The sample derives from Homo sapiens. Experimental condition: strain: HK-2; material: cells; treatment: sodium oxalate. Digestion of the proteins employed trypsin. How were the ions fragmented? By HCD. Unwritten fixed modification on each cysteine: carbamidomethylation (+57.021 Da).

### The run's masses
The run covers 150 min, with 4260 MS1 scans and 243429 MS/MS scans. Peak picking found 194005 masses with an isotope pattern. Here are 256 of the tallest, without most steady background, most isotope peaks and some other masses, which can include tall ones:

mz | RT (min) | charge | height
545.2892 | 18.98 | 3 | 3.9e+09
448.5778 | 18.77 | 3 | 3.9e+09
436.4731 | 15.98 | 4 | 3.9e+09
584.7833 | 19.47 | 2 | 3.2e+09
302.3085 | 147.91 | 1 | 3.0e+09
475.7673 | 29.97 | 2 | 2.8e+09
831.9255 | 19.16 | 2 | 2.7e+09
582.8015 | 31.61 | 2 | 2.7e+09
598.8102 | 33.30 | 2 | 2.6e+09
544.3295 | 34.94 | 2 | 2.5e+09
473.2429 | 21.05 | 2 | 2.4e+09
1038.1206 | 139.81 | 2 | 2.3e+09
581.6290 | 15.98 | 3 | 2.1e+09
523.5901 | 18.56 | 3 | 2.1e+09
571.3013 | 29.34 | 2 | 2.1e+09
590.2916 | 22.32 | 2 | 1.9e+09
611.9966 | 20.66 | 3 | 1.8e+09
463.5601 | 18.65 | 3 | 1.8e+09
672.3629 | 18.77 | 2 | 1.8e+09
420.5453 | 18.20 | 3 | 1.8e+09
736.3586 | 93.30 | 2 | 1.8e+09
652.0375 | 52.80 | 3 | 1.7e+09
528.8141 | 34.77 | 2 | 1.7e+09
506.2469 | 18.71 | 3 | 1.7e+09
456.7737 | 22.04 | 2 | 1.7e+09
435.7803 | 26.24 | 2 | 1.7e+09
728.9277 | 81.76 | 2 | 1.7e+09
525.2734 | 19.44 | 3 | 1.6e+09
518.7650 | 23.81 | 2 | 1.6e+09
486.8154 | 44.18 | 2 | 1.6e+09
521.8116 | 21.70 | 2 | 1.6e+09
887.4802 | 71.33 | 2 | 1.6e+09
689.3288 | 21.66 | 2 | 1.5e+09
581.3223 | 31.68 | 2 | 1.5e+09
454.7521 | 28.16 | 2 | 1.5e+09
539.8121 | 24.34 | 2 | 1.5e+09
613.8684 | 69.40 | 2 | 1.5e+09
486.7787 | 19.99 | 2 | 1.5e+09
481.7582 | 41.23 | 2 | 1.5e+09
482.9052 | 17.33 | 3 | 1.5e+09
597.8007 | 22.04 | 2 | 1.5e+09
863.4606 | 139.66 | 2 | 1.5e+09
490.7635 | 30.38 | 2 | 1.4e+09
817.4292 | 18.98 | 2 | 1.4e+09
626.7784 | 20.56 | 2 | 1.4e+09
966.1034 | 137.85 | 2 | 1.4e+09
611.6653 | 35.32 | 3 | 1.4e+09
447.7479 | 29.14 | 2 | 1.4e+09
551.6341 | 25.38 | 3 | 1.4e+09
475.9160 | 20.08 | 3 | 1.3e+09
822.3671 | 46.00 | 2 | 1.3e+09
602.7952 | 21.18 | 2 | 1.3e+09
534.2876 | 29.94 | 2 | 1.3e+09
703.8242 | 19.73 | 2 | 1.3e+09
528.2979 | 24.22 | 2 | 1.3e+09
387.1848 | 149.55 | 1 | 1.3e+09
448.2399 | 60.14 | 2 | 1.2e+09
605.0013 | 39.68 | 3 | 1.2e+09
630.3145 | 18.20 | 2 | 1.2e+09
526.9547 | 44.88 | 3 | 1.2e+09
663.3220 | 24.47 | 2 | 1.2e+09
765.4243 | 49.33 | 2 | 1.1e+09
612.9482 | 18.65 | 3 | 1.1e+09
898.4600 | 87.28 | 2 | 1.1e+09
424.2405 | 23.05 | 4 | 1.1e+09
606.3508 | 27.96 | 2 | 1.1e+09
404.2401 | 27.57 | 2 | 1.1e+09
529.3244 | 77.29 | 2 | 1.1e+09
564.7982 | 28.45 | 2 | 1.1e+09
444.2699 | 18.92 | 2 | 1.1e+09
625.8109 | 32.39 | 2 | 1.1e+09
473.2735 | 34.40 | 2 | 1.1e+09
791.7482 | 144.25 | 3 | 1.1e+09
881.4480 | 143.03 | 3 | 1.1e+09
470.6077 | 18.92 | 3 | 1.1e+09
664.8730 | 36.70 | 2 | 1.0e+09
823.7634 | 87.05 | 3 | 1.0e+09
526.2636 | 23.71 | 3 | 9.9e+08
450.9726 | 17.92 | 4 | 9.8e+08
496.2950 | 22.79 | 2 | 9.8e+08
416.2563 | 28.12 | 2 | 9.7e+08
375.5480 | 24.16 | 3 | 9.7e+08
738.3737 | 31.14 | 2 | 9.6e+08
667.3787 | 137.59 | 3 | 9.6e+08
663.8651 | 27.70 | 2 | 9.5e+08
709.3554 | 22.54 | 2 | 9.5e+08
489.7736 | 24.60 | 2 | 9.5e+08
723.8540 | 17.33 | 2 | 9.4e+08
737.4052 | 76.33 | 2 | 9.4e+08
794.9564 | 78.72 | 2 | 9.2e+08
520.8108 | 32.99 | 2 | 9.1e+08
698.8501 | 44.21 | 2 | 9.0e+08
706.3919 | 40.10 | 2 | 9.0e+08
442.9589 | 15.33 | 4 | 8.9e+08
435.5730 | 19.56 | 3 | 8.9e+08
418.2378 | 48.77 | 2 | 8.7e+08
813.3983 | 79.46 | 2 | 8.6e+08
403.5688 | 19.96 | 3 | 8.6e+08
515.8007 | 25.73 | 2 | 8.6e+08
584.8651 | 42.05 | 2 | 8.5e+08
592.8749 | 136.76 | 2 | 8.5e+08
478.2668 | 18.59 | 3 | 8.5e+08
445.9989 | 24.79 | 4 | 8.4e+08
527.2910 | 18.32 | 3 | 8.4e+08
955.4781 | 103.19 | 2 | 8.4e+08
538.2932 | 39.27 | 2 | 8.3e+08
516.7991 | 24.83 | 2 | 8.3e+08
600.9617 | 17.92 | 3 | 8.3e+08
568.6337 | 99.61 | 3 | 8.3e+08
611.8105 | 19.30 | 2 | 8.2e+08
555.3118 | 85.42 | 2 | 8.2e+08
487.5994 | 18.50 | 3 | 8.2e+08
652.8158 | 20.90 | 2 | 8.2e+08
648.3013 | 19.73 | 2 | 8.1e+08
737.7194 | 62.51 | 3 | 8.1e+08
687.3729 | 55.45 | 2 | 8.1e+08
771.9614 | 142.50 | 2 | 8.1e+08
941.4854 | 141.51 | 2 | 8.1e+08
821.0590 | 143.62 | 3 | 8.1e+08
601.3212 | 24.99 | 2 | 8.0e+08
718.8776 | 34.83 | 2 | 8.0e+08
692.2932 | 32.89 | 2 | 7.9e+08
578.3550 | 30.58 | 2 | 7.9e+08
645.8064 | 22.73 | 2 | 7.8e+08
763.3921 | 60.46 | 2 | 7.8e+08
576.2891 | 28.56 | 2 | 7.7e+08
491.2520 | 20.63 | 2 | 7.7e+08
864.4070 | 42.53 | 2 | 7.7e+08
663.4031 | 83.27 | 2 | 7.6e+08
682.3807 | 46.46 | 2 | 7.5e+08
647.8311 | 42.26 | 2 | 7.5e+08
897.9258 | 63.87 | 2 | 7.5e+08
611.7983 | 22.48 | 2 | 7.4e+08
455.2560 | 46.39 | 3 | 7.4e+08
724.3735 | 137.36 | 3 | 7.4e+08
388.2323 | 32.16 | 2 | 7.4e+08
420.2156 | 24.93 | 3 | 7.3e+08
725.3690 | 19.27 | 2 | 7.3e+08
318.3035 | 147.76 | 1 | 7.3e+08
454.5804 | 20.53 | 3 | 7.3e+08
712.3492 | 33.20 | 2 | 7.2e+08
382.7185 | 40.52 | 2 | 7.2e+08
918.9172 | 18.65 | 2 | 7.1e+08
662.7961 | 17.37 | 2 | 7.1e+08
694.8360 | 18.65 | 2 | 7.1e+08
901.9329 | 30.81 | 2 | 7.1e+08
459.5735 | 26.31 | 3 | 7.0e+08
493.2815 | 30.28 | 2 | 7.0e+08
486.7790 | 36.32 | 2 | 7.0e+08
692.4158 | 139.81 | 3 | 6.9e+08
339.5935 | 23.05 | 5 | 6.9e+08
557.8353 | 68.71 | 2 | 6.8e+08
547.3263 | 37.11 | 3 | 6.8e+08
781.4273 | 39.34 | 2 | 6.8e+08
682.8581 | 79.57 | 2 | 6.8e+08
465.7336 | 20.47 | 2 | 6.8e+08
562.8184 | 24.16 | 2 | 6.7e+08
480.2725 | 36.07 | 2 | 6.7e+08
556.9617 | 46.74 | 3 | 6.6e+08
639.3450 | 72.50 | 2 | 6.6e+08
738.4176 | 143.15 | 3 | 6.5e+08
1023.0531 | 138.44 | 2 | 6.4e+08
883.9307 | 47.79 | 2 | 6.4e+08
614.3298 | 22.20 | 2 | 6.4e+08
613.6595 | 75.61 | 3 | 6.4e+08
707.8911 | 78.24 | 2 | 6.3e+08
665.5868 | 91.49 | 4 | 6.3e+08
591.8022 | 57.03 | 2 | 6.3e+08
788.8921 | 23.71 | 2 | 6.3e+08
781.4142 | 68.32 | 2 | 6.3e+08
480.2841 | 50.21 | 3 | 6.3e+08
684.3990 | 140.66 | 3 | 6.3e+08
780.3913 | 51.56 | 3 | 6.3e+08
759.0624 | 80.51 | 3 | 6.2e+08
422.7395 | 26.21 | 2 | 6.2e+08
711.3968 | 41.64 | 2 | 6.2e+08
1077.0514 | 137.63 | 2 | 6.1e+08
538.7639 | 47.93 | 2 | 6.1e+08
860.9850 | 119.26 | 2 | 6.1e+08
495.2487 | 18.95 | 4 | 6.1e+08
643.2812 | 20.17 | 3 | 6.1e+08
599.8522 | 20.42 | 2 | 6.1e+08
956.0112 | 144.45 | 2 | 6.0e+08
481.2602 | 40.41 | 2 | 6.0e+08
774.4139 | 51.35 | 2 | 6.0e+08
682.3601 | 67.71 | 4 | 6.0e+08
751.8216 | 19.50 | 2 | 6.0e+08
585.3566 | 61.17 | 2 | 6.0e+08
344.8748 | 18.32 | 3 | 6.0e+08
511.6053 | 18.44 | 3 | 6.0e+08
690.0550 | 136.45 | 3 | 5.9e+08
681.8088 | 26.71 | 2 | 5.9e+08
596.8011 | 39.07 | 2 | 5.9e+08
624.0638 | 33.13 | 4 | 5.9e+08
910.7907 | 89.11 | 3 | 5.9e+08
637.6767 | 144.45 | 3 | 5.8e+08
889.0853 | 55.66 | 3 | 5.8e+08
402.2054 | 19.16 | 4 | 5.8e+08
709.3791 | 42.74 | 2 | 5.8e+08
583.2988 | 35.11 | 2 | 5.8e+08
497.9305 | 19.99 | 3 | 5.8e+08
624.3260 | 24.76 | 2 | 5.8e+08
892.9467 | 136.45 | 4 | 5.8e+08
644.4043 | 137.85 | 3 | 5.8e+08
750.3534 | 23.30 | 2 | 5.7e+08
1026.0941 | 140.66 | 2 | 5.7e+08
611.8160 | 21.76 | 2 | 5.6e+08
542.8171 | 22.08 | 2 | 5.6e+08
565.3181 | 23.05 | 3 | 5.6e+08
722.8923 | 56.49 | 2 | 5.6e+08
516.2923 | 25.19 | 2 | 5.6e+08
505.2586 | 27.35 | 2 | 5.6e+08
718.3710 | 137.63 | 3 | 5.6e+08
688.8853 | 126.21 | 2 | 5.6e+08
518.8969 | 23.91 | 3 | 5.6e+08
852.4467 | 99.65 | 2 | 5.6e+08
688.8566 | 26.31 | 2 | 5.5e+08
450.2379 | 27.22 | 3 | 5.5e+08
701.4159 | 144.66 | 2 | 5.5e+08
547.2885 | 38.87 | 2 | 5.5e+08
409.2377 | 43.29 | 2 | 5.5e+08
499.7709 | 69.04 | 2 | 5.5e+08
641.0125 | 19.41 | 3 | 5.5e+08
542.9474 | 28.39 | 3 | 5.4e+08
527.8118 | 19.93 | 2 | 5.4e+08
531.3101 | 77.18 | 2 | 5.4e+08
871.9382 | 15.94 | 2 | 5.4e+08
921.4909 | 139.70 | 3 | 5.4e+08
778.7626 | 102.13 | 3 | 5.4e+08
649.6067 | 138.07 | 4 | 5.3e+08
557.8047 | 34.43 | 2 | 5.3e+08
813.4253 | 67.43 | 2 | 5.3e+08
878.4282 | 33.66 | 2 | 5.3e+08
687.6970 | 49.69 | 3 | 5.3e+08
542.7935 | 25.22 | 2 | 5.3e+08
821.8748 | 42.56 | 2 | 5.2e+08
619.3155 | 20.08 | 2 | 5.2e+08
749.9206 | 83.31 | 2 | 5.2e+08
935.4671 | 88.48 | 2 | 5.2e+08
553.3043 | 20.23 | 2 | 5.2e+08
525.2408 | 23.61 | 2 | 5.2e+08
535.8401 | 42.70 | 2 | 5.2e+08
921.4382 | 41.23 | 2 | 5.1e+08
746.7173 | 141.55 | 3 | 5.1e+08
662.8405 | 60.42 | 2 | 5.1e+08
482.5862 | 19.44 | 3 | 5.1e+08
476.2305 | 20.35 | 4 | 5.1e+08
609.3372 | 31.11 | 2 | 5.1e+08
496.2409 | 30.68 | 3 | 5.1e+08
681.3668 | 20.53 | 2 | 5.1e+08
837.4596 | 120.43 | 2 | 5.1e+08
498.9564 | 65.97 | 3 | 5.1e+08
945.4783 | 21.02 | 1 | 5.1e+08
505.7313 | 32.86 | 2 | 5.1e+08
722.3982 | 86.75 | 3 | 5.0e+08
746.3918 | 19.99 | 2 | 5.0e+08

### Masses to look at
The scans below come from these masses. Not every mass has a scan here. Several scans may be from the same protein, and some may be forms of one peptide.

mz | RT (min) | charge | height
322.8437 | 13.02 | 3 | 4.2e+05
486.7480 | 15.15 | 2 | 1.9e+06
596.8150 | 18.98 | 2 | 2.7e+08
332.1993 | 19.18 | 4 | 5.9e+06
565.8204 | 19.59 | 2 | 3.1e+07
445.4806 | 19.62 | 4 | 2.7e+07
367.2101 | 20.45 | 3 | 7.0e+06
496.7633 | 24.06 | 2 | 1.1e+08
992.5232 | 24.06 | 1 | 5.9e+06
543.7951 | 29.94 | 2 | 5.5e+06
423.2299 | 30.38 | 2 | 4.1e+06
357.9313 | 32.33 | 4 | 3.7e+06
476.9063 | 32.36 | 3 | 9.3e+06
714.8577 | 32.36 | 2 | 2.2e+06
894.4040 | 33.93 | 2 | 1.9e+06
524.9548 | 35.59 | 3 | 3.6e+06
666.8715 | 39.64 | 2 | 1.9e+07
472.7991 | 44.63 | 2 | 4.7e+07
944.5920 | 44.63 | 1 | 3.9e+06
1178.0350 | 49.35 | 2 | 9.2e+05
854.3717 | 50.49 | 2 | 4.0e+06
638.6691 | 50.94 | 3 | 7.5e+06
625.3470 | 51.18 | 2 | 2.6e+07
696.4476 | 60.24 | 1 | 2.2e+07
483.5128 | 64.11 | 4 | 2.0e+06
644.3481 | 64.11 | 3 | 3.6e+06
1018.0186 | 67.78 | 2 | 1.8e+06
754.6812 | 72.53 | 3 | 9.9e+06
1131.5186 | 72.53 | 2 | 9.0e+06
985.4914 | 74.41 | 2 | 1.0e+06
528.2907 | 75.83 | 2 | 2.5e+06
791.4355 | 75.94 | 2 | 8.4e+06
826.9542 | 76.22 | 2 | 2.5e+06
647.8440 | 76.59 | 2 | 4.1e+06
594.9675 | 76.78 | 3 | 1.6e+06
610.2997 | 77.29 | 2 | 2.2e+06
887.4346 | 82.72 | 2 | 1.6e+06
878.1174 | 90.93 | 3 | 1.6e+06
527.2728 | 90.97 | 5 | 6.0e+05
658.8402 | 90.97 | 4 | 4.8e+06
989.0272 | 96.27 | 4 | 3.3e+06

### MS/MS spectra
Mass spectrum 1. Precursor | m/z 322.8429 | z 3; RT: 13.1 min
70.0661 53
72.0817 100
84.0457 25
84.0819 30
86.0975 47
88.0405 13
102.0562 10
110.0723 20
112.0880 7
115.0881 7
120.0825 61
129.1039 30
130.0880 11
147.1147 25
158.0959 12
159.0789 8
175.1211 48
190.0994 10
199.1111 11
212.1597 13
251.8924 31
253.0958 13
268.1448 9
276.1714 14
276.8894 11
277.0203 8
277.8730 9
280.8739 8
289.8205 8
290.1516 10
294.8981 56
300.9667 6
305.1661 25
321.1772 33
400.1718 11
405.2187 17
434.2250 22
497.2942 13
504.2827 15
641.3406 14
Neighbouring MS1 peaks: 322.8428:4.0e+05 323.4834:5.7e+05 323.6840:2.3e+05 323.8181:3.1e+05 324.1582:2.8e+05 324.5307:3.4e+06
Possible sequences: {"VPEHVETR": "99%"}
Annotation: imm. P at 70.0661, imm. V at 72.0817, imm. E-H2O at 84.0457, imm. E at 102.0562, imm. H at 110.0723, imm. R-NH3 at 112.0880, y1-NH3 at 158.0959, y1 at 175.1211, y2 at 276.1714, y7 3+ at 289.8205, y5 2+ at 321.1772, y3 at 405.2187, y7 2+ at 434.2250, y4 at 504.2827, y5 at 641.3406

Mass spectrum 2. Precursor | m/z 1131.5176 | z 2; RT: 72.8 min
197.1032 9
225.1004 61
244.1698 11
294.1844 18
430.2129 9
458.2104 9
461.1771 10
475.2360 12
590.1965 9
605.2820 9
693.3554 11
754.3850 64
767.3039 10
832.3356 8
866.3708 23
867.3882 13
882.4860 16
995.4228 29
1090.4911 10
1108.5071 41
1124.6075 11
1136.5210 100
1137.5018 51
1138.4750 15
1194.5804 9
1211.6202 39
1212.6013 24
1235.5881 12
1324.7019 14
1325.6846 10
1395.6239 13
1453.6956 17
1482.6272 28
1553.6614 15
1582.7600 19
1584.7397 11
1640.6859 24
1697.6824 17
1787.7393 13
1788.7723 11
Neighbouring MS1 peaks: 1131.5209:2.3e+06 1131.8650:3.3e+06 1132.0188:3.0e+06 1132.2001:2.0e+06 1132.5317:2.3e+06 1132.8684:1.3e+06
Possible sequences: {"AAANFFSASCVPCADQSSFPK": "99%"}
Annotation: y2 at 244.1698, b5-NH3 at 458.2104, b5 at 475.2360, b6-NH3 at 605.2820, y6 at 693.3554, b9 at 867.3882, b11-H2O at 1108.5071, y10 at 1136.5210, y11 at 1235.5881, y12 at 1395.6239, y13 at 1482.6272, y14 at 1553.6614, y15 at 1640.6859, b16 at 1697.6824, y16 at 1787.7393

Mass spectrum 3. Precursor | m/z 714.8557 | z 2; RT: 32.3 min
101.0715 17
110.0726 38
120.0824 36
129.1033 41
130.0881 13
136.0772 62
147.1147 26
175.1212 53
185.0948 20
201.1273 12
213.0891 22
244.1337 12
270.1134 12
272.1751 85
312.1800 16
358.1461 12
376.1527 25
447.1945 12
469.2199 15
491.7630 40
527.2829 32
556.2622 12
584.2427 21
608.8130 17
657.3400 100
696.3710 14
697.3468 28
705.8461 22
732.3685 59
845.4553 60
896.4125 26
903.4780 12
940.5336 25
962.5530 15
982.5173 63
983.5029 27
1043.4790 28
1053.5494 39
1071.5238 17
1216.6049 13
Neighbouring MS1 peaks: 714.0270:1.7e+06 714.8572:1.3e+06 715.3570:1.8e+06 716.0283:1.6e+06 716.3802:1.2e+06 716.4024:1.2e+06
Possible sequences: {"DPYAHICFLHR": "99%"}
Annotation: imm. H at 110.0726, imm. F at 120.0824, imm. Y at 136.0772, y1 at 175.1212, a2 at 185.0948, b2 at 213.0891, y2 at 312.1800, b3-H2O at 358.1461, b3 at 376.1527, b4 at 447.1945, y7 2+ at 491.7630, y8 2+ at 527.2829, a5 at 556.2622, b5 at 584.2427, y9 2+ at 608.8130, y10 2+ at 657.3400, b6 at 697.3468, precursor-H2O 2+ at 705.8461, y5 at 732.3685, y6 at 845.4553, y7 at 982.5173, y8 at 1053.5494, y9 at 1216.6049

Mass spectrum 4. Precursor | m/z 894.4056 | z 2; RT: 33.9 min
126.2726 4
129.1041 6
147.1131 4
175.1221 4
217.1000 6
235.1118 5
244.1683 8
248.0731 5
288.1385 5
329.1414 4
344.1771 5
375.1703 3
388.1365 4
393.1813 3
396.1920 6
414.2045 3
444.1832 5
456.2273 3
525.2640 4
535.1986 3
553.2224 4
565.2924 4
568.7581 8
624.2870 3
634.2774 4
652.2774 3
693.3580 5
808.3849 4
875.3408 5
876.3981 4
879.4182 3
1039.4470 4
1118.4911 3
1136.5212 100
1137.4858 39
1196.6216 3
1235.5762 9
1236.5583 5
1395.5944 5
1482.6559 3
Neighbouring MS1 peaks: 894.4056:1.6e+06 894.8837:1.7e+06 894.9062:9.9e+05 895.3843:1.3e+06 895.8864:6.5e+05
Relative to scan 2, this peptide measures about 474.22 Da lighter. Shared peaks include scan 2's y2, y6, y10, y11, y12 and y13.
Possible sequences: {"FSASCVPCADQSSFPK": "99%"}
Annotation: y1-H2O at 129.1041, y1 at 147.1131, b2-H2O at 217.1000, b2 at 235.1118, y2 at 244.1683, b3-H2O at 288.1385, b4-H2O at 375.1703, b4 at 393.1813, b5-H2O at 535.1986, y5 at 565.2924, y10 2+ at 568.7581, a6 at 624.2870, b6-H2O at 634.2774, b6 at 652.2774, y6 at 693.3580, y7 at 808.3849, y8 at 879.4182, y9 at 1039.4470, y10-H2O at 1118.4911, y10 at 1136.5212, y11 at 1235.5762, y12 at 1395.5944, y13 at 1482.6559

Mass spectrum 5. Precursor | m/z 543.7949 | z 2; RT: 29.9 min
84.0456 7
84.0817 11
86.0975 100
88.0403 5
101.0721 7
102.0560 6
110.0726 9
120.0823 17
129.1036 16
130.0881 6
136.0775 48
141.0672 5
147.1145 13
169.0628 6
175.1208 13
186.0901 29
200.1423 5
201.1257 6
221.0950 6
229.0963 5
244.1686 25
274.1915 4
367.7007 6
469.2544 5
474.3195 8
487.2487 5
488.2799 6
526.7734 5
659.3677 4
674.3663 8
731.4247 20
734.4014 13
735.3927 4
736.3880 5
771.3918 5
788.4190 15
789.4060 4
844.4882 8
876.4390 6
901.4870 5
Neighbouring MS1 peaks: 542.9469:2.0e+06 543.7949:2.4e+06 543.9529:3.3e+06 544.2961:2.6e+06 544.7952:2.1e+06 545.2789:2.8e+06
Possible sequences: {"ANINWNNLK": "99%"}
Annotation: imm. K-NH3 at 84.0817, imm. L/I at 86.0975, y1-H2O at 129.1036, y1-NH3 at 130.0881, y1 at 147.1145, b2-NH3 at 169.0628, b2 at 186.0901, y4 at 488.2799, y5 at 674.3663, y6-NH3 at 771.3918, y6 at 788.4190, y7 at 901.4870

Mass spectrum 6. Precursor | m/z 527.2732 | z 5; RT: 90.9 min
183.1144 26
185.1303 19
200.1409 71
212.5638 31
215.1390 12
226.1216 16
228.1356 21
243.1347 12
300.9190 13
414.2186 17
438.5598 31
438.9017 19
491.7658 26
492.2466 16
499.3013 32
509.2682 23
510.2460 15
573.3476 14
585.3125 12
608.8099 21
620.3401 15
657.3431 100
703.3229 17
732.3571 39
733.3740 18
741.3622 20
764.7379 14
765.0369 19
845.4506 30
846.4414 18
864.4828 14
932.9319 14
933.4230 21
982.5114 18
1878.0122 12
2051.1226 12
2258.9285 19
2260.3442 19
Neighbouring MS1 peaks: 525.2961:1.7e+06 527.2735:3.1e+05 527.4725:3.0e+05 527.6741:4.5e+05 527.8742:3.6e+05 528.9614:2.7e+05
Relative to scan 3, the neutral mass is about 1203.63 Da heavier. Shared peaks include that scan's y6, y7, y9 2+ and y10 2+.
Possible sequences: {"NLLALDKDSFSDPYAHICFLHR": "90%"}
Annotation: internal LA at 185.1303, a2 at 200.1409, b2 at 228.1356, y10 3+ at 438.5598, y9 2+ at 608.8099, y10 2+ at 657.3431, y6 at 845.4506, y15 2+ at 932.9319, y7 at 982.5114

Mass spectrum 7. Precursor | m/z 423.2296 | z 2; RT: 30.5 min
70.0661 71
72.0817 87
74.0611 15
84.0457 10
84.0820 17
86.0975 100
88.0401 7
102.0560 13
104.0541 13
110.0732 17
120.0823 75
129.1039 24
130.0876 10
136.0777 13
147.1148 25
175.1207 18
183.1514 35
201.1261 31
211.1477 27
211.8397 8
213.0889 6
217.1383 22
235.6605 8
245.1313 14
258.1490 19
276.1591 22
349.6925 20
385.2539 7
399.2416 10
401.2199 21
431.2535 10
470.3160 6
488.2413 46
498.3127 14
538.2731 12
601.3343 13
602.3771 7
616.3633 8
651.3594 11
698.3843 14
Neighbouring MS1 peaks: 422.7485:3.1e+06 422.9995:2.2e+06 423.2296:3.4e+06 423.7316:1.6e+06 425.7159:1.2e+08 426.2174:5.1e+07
Possible sequences: {"FPLPDEK": "99%"}
Annotation: imm. P at 70.0661, imm. E-H2O at 84.0457, imm. K-NH3 at 84.0820, imm. L/I at 86.0975, imm. D at 88.0401, imm. E at 102.0560, imm. F at 120.0823, y1-H2O at 129.1039, y1-NH3 at 130.0876, y1 at 147.1148, internal PL-CO at 183.1514, internal PL at 211.1477, internal PD at 213.0889, a2 at 217.1383, b2 at 245.1313, y2-H2O at 258.1490, y2 at 276.1591, y6 2+ at 349.6925, y4 at 488.2413, y6 at 698.3843

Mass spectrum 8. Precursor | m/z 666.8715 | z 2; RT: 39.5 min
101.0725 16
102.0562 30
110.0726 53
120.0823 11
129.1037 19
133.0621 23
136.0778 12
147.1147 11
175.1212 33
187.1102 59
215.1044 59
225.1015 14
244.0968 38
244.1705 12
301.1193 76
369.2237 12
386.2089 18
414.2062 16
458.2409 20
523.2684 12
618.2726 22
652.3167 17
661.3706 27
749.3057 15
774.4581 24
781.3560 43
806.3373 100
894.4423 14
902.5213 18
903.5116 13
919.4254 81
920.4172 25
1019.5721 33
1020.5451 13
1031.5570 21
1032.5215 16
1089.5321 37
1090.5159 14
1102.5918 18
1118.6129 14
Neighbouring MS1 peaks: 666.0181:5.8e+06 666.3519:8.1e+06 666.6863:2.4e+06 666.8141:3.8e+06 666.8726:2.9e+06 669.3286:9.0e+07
Possible sequences: unknown

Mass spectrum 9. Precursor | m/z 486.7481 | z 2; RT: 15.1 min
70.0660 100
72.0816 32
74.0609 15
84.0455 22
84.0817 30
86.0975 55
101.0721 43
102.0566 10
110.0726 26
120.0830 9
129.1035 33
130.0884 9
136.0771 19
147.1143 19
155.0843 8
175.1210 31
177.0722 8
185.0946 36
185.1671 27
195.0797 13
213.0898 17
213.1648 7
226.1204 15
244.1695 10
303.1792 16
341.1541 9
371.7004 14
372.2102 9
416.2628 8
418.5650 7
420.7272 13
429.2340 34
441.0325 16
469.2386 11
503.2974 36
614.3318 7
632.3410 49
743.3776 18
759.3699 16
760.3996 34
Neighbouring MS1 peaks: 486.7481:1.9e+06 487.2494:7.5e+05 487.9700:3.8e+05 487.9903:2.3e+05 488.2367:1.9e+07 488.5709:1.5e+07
Possible sequences: {"DPQESIQR": "99%"}
Annotation: imm. P at 70.0660, imm. E-H2O at 84.0455, imm. L/I at 86.0975, imm. Q at 101.0721, imm. E at 102.0566, y1 at 175.1210, a2 at 185.0946, b2-H2O at 195.0797, b2 at 213.0898, internal PQ at 226.1204, y2 at 303.1792, b3 at 341.1541, y6-H2O 2+ at 371.7004, y3 at 416.2628, y7 2+ at 429.2340, y4 at 503.2974, y5-H2O at 614.3318, y5 at 632.3410, y6-NH3 at 743.3776, y6 at 760.3996

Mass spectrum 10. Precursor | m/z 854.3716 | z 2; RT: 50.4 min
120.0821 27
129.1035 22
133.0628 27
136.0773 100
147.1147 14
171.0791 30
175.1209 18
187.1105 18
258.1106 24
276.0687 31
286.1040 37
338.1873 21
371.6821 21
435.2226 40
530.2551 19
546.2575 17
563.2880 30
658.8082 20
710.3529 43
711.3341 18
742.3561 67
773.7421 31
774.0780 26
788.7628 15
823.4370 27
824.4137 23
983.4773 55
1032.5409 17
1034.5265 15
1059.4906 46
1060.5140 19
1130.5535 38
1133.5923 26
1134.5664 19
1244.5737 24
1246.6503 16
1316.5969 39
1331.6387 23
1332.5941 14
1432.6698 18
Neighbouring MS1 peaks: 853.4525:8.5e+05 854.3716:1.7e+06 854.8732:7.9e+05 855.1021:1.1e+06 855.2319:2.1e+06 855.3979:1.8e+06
Possible sequences: {"DCTSNFCLFQSNSK": "99%"}
Annotation: imm. F at 120.0821, y1-H2O at 129.1035, y1 at 147.1147, b2 at 276.0687, y4 at 435.2226, y5-NH3 at 546.2575, y5 at 563.2880, y6 at 710.3529, y7 at 823.4370, y8 at 983.4773, y9 at 1130.5535, y10 at 1244.5737, y11 at 1331.6387, y12 at 1432.6698

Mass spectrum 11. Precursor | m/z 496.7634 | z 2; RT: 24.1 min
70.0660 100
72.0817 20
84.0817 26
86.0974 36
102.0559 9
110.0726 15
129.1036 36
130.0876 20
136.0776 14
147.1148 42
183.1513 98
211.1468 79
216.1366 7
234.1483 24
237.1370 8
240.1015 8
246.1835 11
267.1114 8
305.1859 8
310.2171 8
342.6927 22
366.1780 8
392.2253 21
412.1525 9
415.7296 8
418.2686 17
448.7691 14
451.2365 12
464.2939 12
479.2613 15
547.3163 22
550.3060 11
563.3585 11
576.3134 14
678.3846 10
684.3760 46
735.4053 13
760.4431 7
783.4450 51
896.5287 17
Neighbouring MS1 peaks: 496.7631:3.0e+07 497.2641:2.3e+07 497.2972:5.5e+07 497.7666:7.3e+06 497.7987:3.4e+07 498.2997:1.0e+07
Possible sequences: {"EGAGDVAFVK": "99%"}
Annotation: imm. V at 72.0817, imm. K-NH3 at 84.0817, a1 at 102.0559, y1-H2O at 129.1036, y1-NH3 at 130.0876, y1 at 147.1148, b3-H2O at 240.1015, y2 at 246.1835, b5-H2O at 412.1525, y4 at 464.2939, y5 at 563.3585, y6 at 678.3846, y7 at 735.4053

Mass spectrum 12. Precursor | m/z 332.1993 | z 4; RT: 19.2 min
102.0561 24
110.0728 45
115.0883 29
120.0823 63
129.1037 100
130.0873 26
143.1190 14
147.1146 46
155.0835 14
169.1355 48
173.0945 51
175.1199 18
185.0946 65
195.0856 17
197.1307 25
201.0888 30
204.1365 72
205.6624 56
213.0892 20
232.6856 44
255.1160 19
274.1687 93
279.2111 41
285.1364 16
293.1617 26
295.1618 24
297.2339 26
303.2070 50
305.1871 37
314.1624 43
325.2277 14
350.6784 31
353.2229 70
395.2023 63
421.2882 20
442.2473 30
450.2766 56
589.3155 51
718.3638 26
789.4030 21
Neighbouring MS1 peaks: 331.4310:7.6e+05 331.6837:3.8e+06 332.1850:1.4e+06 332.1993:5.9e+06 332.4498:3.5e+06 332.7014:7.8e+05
Possible sequences: {"LKPVVAEFHGTK": "99%"}
Annotation: imm. E at 102.0561, imm. H at 110.0728, imm. F at 120.0823, y1-H2O at 129.1037, y1-NH3 at 130.0873, y1 at 147.1146, y5 2+ at 295.1618, y3 at 305.1871, internal KPV at 325.2277, y6-H2O 2+ at 350.6784, y7 2+ at 395.2023, b4-NH3 at 421.2882, y4 at 442.2473, y5 at 589.3155, y6 at 718.3638, y7 at 789.4030

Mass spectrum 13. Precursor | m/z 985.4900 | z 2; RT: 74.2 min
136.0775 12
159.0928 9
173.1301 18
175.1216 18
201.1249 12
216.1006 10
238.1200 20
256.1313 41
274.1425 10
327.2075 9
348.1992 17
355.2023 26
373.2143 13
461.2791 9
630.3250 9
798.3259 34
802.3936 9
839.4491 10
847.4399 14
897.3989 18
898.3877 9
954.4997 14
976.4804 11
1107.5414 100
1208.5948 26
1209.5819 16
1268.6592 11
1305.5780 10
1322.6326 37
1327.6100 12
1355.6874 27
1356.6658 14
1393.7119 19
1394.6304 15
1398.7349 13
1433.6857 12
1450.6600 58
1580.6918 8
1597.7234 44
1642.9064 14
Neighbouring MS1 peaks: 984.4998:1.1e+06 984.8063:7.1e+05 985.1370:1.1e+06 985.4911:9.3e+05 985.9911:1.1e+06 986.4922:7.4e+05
Possible sequences: {"ATTVFGANTPIVSCNFDR": "99%"}
Annotation: internal TV-CO at 173.1301, y1 at 175.1216, internal TV at 201.1249, internal NT at 216.1006, b3-H2O at 256.1313, b3 at 274.1425, b4-H2O at 355.2023, b4 at 373.2143, b7-H2O at 630.3250, y6 at 798.3259, y7 at 897.3989, precursor-H2O 2+ at 976.4804, y9 at 1107.5414, y10 at 1208.5948, y11-NH3 at 1305.5780, y11 at 1322.6326, y13-NH3 at 1433.6857

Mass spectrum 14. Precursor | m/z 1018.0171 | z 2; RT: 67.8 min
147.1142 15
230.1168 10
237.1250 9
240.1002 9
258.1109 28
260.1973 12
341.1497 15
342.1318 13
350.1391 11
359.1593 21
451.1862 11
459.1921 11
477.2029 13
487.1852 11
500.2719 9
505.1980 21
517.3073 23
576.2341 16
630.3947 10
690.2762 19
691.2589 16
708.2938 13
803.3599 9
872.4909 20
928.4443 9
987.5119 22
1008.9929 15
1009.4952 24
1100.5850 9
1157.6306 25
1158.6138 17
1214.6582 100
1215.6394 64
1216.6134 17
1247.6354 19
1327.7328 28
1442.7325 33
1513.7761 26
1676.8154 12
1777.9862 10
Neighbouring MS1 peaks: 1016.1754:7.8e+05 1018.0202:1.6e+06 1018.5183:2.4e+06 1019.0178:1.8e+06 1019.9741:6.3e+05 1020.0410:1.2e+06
Possible sequences: {"QETYADIGGLDNQIQEIK": "99%"}
Annotation: y1 at 147.1142, a2 at 230.1168, b2-H2O at 240.1002, b2 at 258.1109, y2 at 260.1973, b3-H2O at 341.1497, b3-NH3 at 342.1318, internal YAD at 350.1391, b3 at 359.1593, internal TYAD at 451.1862, y4-NH3 at 500.2719, b4-NH3 at 505.1980, y4 at 517.3073, b5-NH3 at 576.2341, y5 at 630.3947, b6-H2O at 690.2762, b6-NH3 at 691.2589, b6 at 708.2938, b7-H2O at 803.3599, y7 at 872.4909, y8 at 987.5119, precursor-H2O 2+ at 1008.9929, precursor-NH3 2+ at 1009.4952, y9 at 1100.5850, y10 at 1157.6306, y11 at 1214.6582, y12 at 1327.7328, y13 at 1442.7325, y14 at 1513.7761

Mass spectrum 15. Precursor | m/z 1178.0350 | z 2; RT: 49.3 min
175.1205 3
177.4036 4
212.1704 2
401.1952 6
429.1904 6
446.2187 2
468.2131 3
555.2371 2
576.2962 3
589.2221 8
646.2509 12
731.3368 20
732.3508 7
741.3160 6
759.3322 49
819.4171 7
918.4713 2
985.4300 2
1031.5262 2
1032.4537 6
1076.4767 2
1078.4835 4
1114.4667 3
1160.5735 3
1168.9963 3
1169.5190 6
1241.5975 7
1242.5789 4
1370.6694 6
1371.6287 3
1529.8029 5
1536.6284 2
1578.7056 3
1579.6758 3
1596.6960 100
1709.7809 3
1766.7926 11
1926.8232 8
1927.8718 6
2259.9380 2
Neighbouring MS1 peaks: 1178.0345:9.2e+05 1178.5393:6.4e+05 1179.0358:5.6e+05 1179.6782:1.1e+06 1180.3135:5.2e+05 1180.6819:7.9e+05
Possible sequences: {"FGSHCGIPEEYCVSGVNTWR": "99%"}
Annotation: y1 at 175.1205, a4 at 401.1952, b4 at 429.1904, y4 at 576.2962, b5 at 589.2221, b6 at 646.2509, a7 at 731.3368, b7-H2O at 741.3160, b7 at 759.3322, y7 at 819.4171, y8 at 918.4713, b9 at 985.4300, y17 2+ at 1032.4537, b10 at 1114.4667, precursor-H2O 2+ at 1168.9963, precursor-NH3 2+ at 1169.5190, y10 at 1241.5975, b13 at 1536.6284, y13-H2O at 1578.7056, y13-NH3 at 1579.6758, y13 at 1596.6960, y14 at 1709.7809, y15 at 1766.7926, y16 at 1926.8232

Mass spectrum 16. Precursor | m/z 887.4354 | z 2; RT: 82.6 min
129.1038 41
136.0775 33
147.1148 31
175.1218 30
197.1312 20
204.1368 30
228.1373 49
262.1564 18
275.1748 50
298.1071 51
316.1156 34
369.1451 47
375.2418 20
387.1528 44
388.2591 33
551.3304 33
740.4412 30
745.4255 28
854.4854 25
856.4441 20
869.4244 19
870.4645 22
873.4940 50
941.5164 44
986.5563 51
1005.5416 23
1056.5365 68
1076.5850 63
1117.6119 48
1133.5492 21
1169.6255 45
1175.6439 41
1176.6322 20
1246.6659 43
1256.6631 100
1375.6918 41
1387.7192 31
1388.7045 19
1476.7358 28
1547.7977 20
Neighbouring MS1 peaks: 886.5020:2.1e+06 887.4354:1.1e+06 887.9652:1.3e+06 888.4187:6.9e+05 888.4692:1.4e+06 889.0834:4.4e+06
Possible sequences: {"EADAMSLDGGYLYIAGK": "99%"}
Annotation: y1-H2O at 129.1038, imm. Y at 136.0775, y1 at 147.1148, y2 at 204.1368, y3 at 275.1748, b3-H2O at 298.1071, b3 at 316.1156, b4-H2O at 369.1451, b4 at 387.1528, y4 at 388.2591, y5 at 551.3304, y9 at 941.5164, y10 at 1056.5365, y11 at 1169.6255, y12 at 1256.6631, y13 at 1387.7192

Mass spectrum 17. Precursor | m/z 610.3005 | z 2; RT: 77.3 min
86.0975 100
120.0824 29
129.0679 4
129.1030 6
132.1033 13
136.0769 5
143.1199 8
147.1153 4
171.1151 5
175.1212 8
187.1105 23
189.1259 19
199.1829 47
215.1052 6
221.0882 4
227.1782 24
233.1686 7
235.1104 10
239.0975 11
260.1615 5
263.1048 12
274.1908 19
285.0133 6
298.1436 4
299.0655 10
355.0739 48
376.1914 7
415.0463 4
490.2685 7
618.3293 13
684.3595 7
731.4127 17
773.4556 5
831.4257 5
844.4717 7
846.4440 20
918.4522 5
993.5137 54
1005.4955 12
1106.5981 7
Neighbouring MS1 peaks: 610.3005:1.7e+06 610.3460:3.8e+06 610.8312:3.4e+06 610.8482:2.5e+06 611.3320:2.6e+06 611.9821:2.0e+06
Possible sequences: {"DVSSFSFFQR": "85%", "none of these": "15%"}
Annotation: imm. F at 120.0824, y1 at 175.1212, a2 at 187.1105, b2 at 215.1052, y5 at 684.3595, y6 at 831.4257, y7 at 918.4522, y8 at 1005.4955

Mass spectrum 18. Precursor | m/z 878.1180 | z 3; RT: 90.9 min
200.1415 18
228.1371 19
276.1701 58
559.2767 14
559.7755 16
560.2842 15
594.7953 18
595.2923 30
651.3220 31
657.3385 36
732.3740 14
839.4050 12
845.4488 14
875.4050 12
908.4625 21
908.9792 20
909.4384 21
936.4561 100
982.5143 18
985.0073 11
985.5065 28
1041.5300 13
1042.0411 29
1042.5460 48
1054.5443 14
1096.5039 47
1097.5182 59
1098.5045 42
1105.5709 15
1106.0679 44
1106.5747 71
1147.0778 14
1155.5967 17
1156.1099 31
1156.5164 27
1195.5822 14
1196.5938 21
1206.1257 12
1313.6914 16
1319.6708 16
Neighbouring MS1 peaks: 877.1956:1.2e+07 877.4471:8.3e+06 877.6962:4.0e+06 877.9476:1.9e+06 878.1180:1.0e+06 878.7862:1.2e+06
Same neutral mass as scan 6, in a different charge state and at about the same time. Recurring here: scan 6's b2, y6, y7 and y10 2+.
Possible sequences: {"NLLALDKDSFSDPYAHICFLHR": "90%"}
Annotation: a2 at 200.1415, b2 at 228.1371, b12-H2O 2+ at 651.3220, y10 2+ at 657.3385, y5 at 732.3740, y6 at 845.4488, y14 2+ at 875.4050, y7 at 982.5143, y10 at 1313.6914, b12 at 1319.6708

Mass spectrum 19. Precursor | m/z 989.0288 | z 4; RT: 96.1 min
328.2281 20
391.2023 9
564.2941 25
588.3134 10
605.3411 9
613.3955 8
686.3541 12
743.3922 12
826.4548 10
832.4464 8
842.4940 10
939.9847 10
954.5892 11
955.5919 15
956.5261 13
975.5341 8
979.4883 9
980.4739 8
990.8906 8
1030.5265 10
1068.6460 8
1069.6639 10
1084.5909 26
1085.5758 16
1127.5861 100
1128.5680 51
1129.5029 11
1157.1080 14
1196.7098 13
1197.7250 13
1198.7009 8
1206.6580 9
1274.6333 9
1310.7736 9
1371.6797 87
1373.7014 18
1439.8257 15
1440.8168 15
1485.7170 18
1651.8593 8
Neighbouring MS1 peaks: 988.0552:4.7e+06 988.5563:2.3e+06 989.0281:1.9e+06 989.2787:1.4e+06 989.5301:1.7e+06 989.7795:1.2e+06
Possible sequences: {"AISNNEADAVTLDGGLVYEAGLKPN(deam)NLKPVVAEFHGTK": "40%", "AISNNEADAVTLDGGLVYEAGLKPNN(deam)LKPVVAEFHGTK": "15%", "none of these": "45%"}
Annotation for the leading candidate: y15 2+ at 826.4548, y27 3+ at 956.5261, y18 2+ at 975.5341, y10 at 1084.5909, y21 2+ at 1157.1080, y22 2+ at 1206.6580, y13 at 1439.8257, y13 iso1 at 1440.8168, y15 at 1651.8593

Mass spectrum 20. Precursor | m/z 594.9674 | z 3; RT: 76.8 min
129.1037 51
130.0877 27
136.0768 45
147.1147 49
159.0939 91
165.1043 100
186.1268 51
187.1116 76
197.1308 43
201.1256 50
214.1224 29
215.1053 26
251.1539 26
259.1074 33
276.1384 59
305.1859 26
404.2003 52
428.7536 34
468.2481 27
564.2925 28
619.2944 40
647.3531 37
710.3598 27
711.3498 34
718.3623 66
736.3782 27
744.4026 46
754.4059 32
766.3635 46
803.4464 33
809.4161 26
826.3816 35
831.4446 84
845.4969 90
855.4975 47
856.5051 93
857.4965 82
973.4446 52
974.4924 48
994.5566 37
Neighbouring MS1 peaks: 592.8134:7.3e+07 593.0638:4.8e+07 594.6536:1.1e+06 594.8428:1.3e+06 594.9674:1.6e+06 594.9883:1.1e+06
Possible sequences: {"RPETSFLWFTNPCK": "90%"}
Annotation: y1-H2O at 129.1037, y1-NH3 at 130.0877, y1 at 147.1147, imm. W at 159.0939, y3 at 404.2003, y5 at 619.2944, b6 at 718.3623, y6 at 766.3635, a7 at 803.4464, b7 at 831.4446

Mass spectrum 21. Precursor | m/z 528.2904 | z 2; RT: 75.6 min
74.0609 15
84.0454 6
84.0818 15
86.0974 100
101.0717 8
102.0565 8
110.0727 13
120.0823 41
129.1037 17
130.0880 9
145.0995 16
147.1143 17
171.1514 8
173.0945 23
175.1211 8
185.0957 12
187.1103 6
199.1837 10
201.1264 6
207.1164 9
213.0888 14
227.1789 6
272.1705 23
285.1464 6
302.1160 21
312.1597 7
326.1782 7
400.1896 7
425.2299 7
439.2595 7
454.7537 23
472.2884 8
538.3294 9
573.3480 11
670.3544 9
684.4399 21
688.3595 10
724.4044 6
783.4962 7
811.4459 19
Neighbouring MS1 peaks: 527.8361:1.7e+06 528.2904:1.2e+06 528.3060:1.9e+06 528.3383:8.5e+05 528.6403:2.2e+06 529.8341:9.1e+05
Possible sequences: {"FPSSVLFMK": "99%"}
Annotation: imm. K-NH3 at 84.0818, imm. L/I at 86.0974, imm. F at 120.0823, y1-H2O at 129.1037, y1-NH3 at 130.0880, y1 at 147.1143, y3 at 425.2299, y8 2+ at 454.7537, y7 at 811.4459

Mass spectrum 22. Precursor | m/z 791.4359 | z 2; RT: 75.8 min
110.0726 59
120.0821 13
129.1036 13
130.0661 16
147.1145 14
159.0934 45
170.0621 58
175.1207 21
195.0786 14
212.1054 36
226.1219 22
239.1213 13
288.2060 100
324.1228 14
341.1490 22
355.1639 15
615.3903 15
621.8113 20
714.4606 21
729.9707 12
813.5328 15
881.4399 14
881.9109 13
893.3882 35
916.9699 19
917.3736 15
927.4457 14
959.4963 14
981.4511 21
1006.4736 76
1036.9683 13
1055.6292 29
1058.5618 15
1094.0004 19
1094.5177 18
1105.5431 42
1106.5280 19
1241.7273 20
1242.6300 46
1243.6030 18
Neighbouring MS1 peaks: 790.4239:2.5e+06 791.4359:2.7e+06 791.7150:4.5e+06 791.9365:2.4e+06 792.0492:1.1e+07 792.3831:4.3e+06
Possible sequences: {"NPEWNQVVNLQIK": "99%"}
Annotation: y1-H2O at 129.1036, y1 at 147.1145, imm. W at 159.0934, b2-NH3 at 195.0786, b2 at 212.1054, b3-NH3 at 324.1228, b3 at 341.1490, y5 at 615.3903, y6 at 714.4606, y7 at 813.5328, y9 at 1055.6292, y10 at 1241.7273

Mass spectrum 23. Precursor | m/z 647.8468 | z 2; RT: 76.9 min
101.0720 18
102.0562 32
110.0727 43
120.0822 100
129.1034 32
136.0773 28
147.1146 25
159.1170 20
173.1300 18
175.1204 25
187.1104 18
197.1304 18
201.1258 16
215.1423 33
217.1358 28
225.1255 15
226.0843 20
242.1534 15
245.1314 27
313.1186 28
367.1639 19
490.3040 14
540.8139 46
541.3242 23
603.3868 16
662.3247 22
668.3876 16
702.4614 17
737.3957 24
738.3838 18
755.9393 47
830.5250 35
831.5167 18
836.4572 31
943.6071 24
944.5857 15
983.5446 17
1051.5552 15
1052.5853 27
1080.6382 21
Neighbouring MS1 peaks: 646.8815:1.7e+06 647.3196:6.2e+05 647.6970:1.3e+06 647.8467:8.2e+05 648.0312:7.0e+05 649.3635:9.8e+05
Possible sequences: {"VDPFVEVSFAGK": "60%", "none of these": "40%"}
Annotation: imm. E at 102.0562, imm. F at 120.0822, y1-H2O at 129.1034, y1 at 147.1146, a2 at 187.1104, y7 at 737.3957, y8 at 836.4572

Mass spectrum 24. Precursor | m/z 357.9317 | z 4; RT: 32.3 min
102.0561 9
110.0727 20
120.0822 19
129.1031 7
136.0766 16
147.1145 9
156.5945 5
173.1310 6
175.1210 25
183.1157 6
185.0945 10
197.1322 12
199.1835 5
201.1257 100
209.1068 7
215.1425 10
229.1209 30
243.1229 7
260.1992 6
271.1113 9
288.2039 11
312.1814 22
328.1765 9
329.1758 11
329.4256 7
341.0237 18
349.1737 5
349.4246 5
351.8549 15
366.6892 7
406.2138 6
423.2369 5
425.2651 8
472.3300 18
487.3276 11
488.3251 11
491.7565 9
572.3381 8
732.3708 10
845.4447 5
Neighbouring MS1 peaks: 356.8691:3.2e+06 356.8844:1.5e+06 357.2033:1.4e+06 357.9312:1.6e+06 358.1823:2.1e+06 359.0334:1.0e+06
The same neutral mass as scan 3, at another charge and at about the same time. The peaks in common include that scan's y1, y2, y5, y6 and y7 2+.
Possible sequences: {"DPYAHICFLHR": "99%"}
Annotation: imm. H at 110.0727, imm. F at 120.0822, imm. Y at 136.0766, y2 2+ at 156.5945, y1 at 175.1210, a2 at 185.0945, y2 at 312.1814, y7 3+ at 328.1765, y10 4+ at 329.1758, y10 4+ iso1 at 329.4256, b6 2+ at 349.1737, y8 3+ at 351.8549, y5 2+ at 366.6892, y9 3+ at 406.2138, y6 2+ at 423.2369, y3 at 425.2651, y7 2+ at 491.7565, y4 at 572.3381, y5 at 732.3708, y6 at 845.4447

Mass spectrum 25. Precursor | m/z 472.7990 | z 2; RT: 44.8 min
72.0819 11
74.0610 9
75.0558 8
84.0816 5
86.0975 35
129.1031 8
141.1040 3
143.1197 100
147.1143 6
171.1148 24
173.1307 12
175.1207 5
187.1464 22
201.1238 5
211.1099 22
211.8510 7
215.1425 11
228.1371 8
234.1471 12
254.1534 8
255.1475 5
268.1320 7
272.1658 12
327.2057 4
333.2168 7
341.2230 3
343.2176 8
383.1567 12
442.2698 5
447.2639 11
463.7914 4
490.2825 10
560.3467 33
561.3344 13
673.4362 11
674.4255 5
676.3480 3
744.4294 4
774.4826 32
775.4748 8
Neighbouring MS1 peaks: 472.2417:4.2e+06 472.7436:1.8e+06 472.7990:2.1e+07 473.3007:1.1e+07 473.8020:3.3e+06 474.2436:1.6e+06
Possible sequences: {"GITLLNVSK": "99%"}
Annotation: imm. V at 72.0819, imm. T at 74.0610, imm. K-NH3 at 84.0816, imm. L/I at 86.0975, y1-H2O at 129.1031, a2 at 143.1197, y1 at 147.1143, b2 at 171.1148, internal IT-CO at 187.1464, internal IT at 215.1425, internal LN at 228.1371, y2 at 234.1471, b3-H2O at 254.1534, b3 at 272.1658, internal LNV at 327.2057, y3 at 333.2168, internal LLN at 341.2230, internal TLLN at 442.2698, y4 at 447.2639, precursor-H2O 2+ at 463.7914, y5 at 560.3467, y6 at 673.4362, y7 at 774.4826

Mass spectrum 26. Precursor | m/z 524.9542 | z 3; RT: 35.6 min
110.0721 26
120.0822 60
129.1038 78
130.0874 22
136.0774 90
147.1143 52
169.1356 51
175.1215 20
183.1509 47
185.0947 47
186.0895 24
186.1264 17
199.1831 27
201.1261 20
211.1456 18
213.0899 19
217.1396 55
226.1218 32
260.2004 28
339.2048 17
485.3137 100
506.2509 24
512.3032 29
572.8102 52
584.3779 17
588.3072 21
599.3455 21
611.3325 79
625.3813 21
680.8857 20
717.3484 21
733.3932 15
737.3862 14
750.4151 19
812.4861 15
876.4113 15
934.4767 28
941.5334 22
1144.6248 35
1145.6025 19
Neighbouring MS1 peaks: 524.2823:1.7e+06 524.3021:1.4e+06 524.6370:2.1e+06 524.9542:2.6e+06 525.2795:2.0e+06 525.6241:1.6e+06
Possible sequences: {"DPYAGKEDIVPQLK": "99%"}
Annotation: y1-H2O at 129.1038, y1-NH3 at 130.0874, imm. Y at 136.0774, y1 at 147.1143, a2 at 185.0947, b2 at 213.0899, y2 at 260.2004, internal PQL at 339.2048, y4 at 485.3137, y5 at 584.3779, y11 2+ at 599.3455, y12 2+ at 680.8857, y7 at 812.4861, y8 at 941.5334

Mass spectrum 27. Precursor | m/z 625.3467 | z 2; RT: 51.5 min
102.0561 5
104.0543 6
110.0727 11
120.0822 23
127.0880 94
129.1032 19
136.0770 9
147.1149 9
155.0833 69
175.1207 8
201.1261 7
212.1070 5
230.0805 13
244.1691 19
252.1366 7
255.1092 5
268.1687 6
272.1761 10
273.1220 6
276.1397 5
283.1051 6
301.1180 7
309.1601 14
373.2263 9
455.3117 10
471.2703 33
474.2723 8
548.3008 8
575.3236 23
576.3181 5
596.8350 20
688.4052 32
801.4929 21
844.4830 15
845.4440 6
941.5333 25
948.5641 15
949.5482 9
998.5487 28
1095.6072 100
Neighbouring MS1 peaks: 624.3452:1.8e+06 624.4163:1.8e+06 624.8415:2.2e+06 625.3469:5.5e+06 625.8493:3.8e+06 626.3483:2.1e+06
Possible sequences: {"GPPGPPFNITPR": "99%"}
Annotation: imm. F at 120.0822, a2 at 127.0880, b2 at 155.0833, y1 at 175.1207, b3 at 252.1366, y2 at 272.1761, b4 at 309.1601, y3 at 373.2263, y8 2+ at 471.2703, y10 2+ at 548.3008, y11 2+ at 596.8350, y7 at 844.4830, y8 at 941.5333, y9 at 998.5487, y10 at 1095.6072

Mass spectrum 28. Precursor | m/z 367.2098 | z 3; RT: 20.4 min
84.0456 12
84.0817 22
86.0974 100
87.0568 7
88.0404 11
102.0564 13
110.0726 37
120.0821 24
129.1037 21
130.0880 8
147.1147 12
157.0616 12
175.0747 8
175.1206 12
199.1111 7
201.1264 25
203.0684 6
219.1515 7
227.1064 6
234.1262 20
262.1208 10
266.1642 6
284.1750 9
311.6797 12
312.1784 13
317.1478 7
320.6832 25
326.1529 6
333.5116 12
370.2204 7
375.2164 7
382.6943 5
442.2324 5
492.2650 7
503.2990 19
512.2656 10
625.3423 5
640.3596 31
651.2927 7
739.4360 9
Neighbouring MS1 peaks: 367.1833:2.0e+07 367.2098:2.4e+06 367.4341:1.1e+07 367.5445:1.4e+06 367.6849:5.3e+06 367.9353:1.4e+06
Possible sequences: {"VNFVHTNLR": "98%"}
Annotation: imm. L/I at 86.0974, imm. N at 87.0568, imm. H at 110.0726, imm. F at 120.0821, y1 at 175.1206, internal NF-CO at 234.1262, internal NF at 262.1208, y5-H2O 2+ at 311.6797, y5 2+ at 320.6832, y6 2+ at 370.2204, y8-NH3 2+ at 492.2650, y4 at 503.2990, y5 at 640.3596, y6 at 739.4360

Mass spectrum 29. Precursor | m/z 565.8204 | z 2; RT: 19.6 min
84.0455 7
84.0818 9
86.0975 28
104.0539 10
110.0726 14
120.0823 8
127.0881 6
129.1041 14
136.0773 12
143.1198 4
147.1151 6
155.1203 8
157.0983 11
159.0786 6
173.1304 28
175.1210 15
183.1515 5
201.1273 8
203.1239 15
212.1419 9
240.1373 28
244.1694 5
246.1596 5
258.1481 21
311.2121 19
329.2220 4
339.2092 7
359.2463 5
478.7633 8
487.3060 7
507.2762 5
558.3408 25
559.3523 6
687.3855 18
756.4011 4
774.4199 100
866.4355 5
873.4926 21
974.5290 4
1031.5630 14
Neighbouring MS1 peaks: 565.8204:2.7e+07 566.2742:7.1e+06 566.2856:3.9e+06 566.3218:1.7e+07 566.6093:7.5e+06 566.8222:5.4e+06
Possible sequences: {"VGTVSEAQLAR": "99%"}
Annotation: imm. E-H2O at 84.0455, imm. L/I at 86.0975, a2 at 129.1041, b2 at 157.0983, internal GT at 159.0786, internal TV-CO at 173.1304, y1 at 175.1210, internal TV at 201.1273, b3-H2O at 240.1373, y2 at 246.1596, b3 at 258.1481, b4-H2O at 339.2092, y3 at 359.2463, y9-H2O 2+ at 478.7633, y4 at 487.3060, y10-H2O 2+ at 507.2762, y5 at 558.3408, y6 at 687.3855, y7-H2O at 756.4011, y7 at 774.4199, y8 at 873.4926, y9 at 974.5290, y10 at 1031.5630

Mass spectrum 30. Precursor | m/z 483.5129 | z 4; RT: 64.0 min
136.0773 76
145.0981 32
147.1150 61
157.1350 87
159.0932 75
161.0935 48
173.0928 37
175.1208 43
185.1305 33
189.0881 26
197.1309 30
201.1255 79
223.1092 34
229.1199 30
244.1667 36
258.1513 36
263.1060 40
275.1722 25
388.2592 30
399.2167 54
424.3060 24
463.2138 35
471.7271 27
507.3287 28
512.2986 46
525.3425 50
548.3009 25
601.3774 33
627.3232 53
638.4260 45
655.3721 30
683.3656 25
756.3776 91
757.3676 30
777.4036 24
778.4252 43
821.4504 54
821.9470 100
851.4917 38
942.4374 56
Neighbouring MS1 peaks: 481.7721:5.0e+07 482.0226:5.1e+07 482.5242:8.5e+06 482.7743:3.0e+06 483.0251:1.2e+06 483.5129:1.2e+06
Possible sequences: {"KPVVTLTSYWEDISHR": "99%"}
Annotation: imm. Y at 136.0773, imm. W at 159.0932, y1 at 175.1208, y3 at 399.2167, y7-NH3 2+ at 463.2138, y7 2+ at 471.7271, b5-H2O at 507.3287, y4 at 512.2986, b5 at 525.3425, y5 at 627.3232, b6 at 638.4260, y6 at 756.3776, y7 at 942.4374

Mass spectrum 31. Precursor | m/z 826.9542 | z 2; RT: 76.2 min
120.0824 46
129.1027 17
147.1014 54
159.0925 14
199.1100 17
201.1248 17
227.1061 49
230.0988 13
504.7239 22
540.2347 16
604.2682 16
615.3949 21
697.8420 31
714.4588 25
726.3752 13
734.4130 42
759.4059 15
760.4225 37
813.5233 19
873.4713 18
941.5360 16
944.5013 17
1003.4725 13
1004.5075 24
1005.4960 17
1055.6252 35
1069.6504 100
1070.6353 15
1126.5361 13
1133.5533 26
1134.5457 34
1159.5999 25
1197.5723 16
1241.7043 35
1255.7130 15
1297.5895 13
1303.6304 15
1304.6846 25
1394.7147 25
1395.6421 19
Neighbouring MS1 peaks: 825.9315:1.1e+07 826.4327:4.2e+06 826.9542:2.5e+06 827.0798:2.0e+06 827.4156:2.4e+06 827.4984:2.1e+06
Against scan 22, this peptide measures about 71.04 Da heavier. Shared peaks include that scan's y6, y7, y9 and y10.
Possible sequences: {"ANPEWNQVVNLQIK": "90%"}
Annotation: y1-H2O at 129.1027, imm. W at 159.0925, y6 at 714.4588, y7 at 813.5233, y9 at 1055.6252, b10-H2O at 1134.5457, y10 at 1241.7043

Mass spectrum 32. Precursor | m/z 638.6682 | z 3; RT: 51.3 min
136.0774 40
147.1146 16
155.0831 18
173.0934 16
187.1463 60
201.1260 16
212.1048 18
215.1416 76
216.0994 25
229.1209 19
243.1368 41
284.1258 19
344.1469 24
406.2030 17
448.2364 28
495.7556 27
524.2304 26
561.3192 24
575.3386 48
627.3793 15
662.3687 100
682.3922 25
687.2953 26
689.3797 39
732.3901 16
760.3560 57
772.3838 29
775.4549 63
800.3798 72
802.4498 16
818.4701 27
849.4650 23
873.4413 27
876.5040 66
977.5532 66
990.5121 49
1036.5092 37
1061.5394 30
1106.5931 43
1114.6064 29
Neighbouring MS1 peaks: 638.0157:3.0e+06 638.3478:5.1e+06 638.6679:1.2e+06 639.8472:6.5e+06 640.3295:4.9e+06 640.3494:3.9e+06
Possible sequences: {"DRDHYIPNTLNPVFGR": "90%"}
Annotation: imm. Y at 136.0774, b5 2+ at 344.1469, b4 at 524.2304, y5 at 575.3386, b5 at 687.2953, y6 at 689.3797, a6 at 772.3838, b6 at 800.3798, y7 at 802.4498, y10 at 1114.6064

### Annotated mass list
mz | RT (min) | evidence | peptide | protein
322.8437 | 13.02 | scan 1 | VPEHVETR | MYOF (or a close relative)
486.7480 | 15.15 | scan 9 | DPQESIQR | TF of Bos taurus, a contaminant
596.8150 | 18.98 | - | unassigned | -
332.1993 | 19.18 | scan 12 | LKPVVAEFHGTK | TF of Bos taurus, a contaminant
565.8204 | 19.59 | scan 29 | VGTVSEAQLAR | MYOF
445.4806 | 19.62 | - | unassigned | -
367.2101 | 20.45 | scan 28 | VNFVHTNLR | RPL4
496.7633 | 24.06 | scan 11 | EGAGDVAFVK | TF of Bos taurus, a contaminant
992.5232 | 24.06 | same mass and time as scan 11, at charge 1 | EGAGDVAFVK | TF of Bos taurus, a contaminant
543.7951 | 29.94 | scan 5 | ANINWNNLK | TF of Bos taurus, a contaminant
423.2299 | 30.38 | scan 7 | FPLPDEK | PSMC1
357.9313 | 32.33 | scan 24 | DPYAHICFLHR | MYOF
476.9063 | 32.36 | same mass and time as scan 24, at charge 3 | DPYAHICFLHR | MYOF
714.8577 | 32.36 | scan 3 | DPYAHICFLHR | MYOF
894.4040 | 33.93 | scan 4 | FSASCVPCADQSSFPK | TF of Bos taurus, a contaminant
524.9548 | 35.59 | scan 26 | DPYAGKEDIVPQLK | MYOF
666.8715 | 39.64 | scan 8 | unassigned | -
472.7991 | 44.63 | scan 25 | GITLLNVSK | RPL4
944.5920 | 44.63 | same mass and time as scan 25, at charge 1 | GITLLNVSK | RPL4
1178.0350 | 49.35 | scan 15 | FGSHCGIPEEYCVSGVNTWR | MYOF
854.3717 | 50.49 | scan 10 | DCTSNFCLFQSNSK | TF of Bos taurus, a contaminant
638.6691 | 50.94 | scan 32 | DRDHYIPNTLNPVFGR | MYOF
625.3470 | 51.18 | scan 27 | GPPGPPFNITPR | MYOF
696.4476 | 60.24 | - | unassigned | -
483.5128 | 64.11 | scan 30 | KPVVTLTSYWEDISHR | MYOF
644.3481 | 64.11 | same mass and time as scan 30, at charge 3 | KPVVTLTSYWEDISHR | MYOF
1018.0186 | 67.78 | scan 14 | QETYADIGGLDNQIQEIK | PSMC1
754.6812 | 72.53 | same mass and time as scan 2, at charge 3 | AAANFFSASCVPCADQSSFPK | TF of Bos taurus, a contaminant
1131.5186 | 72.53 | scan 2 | AAANFFSASCVPCADQSSFPK | TF of Bos taurus, a contaminant
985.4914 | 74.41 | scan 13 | ATTVFGANTPIVSCNFDR | MYOF
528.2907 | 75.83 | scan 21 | FPSSVLFMK | MYOF
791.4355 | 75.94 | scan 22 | NPEWNQVVNLQIK | MYOF
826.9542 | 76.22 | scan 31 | ANPEWNQVVNLQIK | MYOF
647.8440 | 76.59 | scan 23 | VDPFVEVSFAGK (uncertain) | MYOF (or a close relative), if the peptide is right
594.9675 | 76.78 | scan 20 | RPETSFLWFTNPCK | MYOF
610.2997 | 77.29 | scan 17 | DVSSFSFFQR | YKT6
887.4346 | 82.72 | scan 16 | EADAMSLDGGYLYIAGK | TF of Bos taurus, a contaminant
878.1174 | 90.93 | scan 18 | NLLALDKDSFSDPYAHICFLHR | MYOF
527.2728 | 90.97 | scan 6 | NLLALDKDSFSDPYAHICFLHR | MYOF
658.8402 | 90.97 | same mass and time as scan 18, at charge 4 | NLLALDKDSFSDPYAHICFLHR | MYOF
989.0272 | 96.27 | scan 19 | AISNNEADAVTLDGGLVYEAGLKPN(deam)NLKPVVAEFHGTK (only a guess) | TF of Bos taurus, a contaminant, if the peptide is right

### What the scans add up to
- Scans 1, 3, 6, 13, 15, 18, 20, 21, 22, 24, 26, 27, 29, 30, 31 and 32: 14 peptides of Myoferlin (MYOF, Q9NZM1). These scans cover residues 170-180, 417-430, 638-653, 1118-1135, 1150-1171, 1352-1360, 1403-1416, 1589-1604, 1649-1668, 1738-1745, 1772-1783 and 2001-2014 of its 2061 residues. 1 of the peptides could also come from a close relative. Scan 23 may belong here too.
- Scans 2, 4, 5, 9, 10, 11, 12 and 16: 8 peptides of Serotransferrin (TF, Q29443, Bos taurus), a common contaminant. These scans cover residues 95-106, 159-187, 220-229, 407-423, 460-468 and 640-653 of its 704 residues. Scan 19 may belong here too.
- Scans 7 and 14: 2 peptides of 26S proteasome regulatory subunit 4 (PSMC1, P62191). These scans cover residues 181-198 and 353-359 of its 440 residues.
- Scans 25 and 28: 2 peptides of Large ribosomal subunit protein uL4 (RPL4, P36578). These scans cover residues 37-45 and 226-234 of its 427 residues.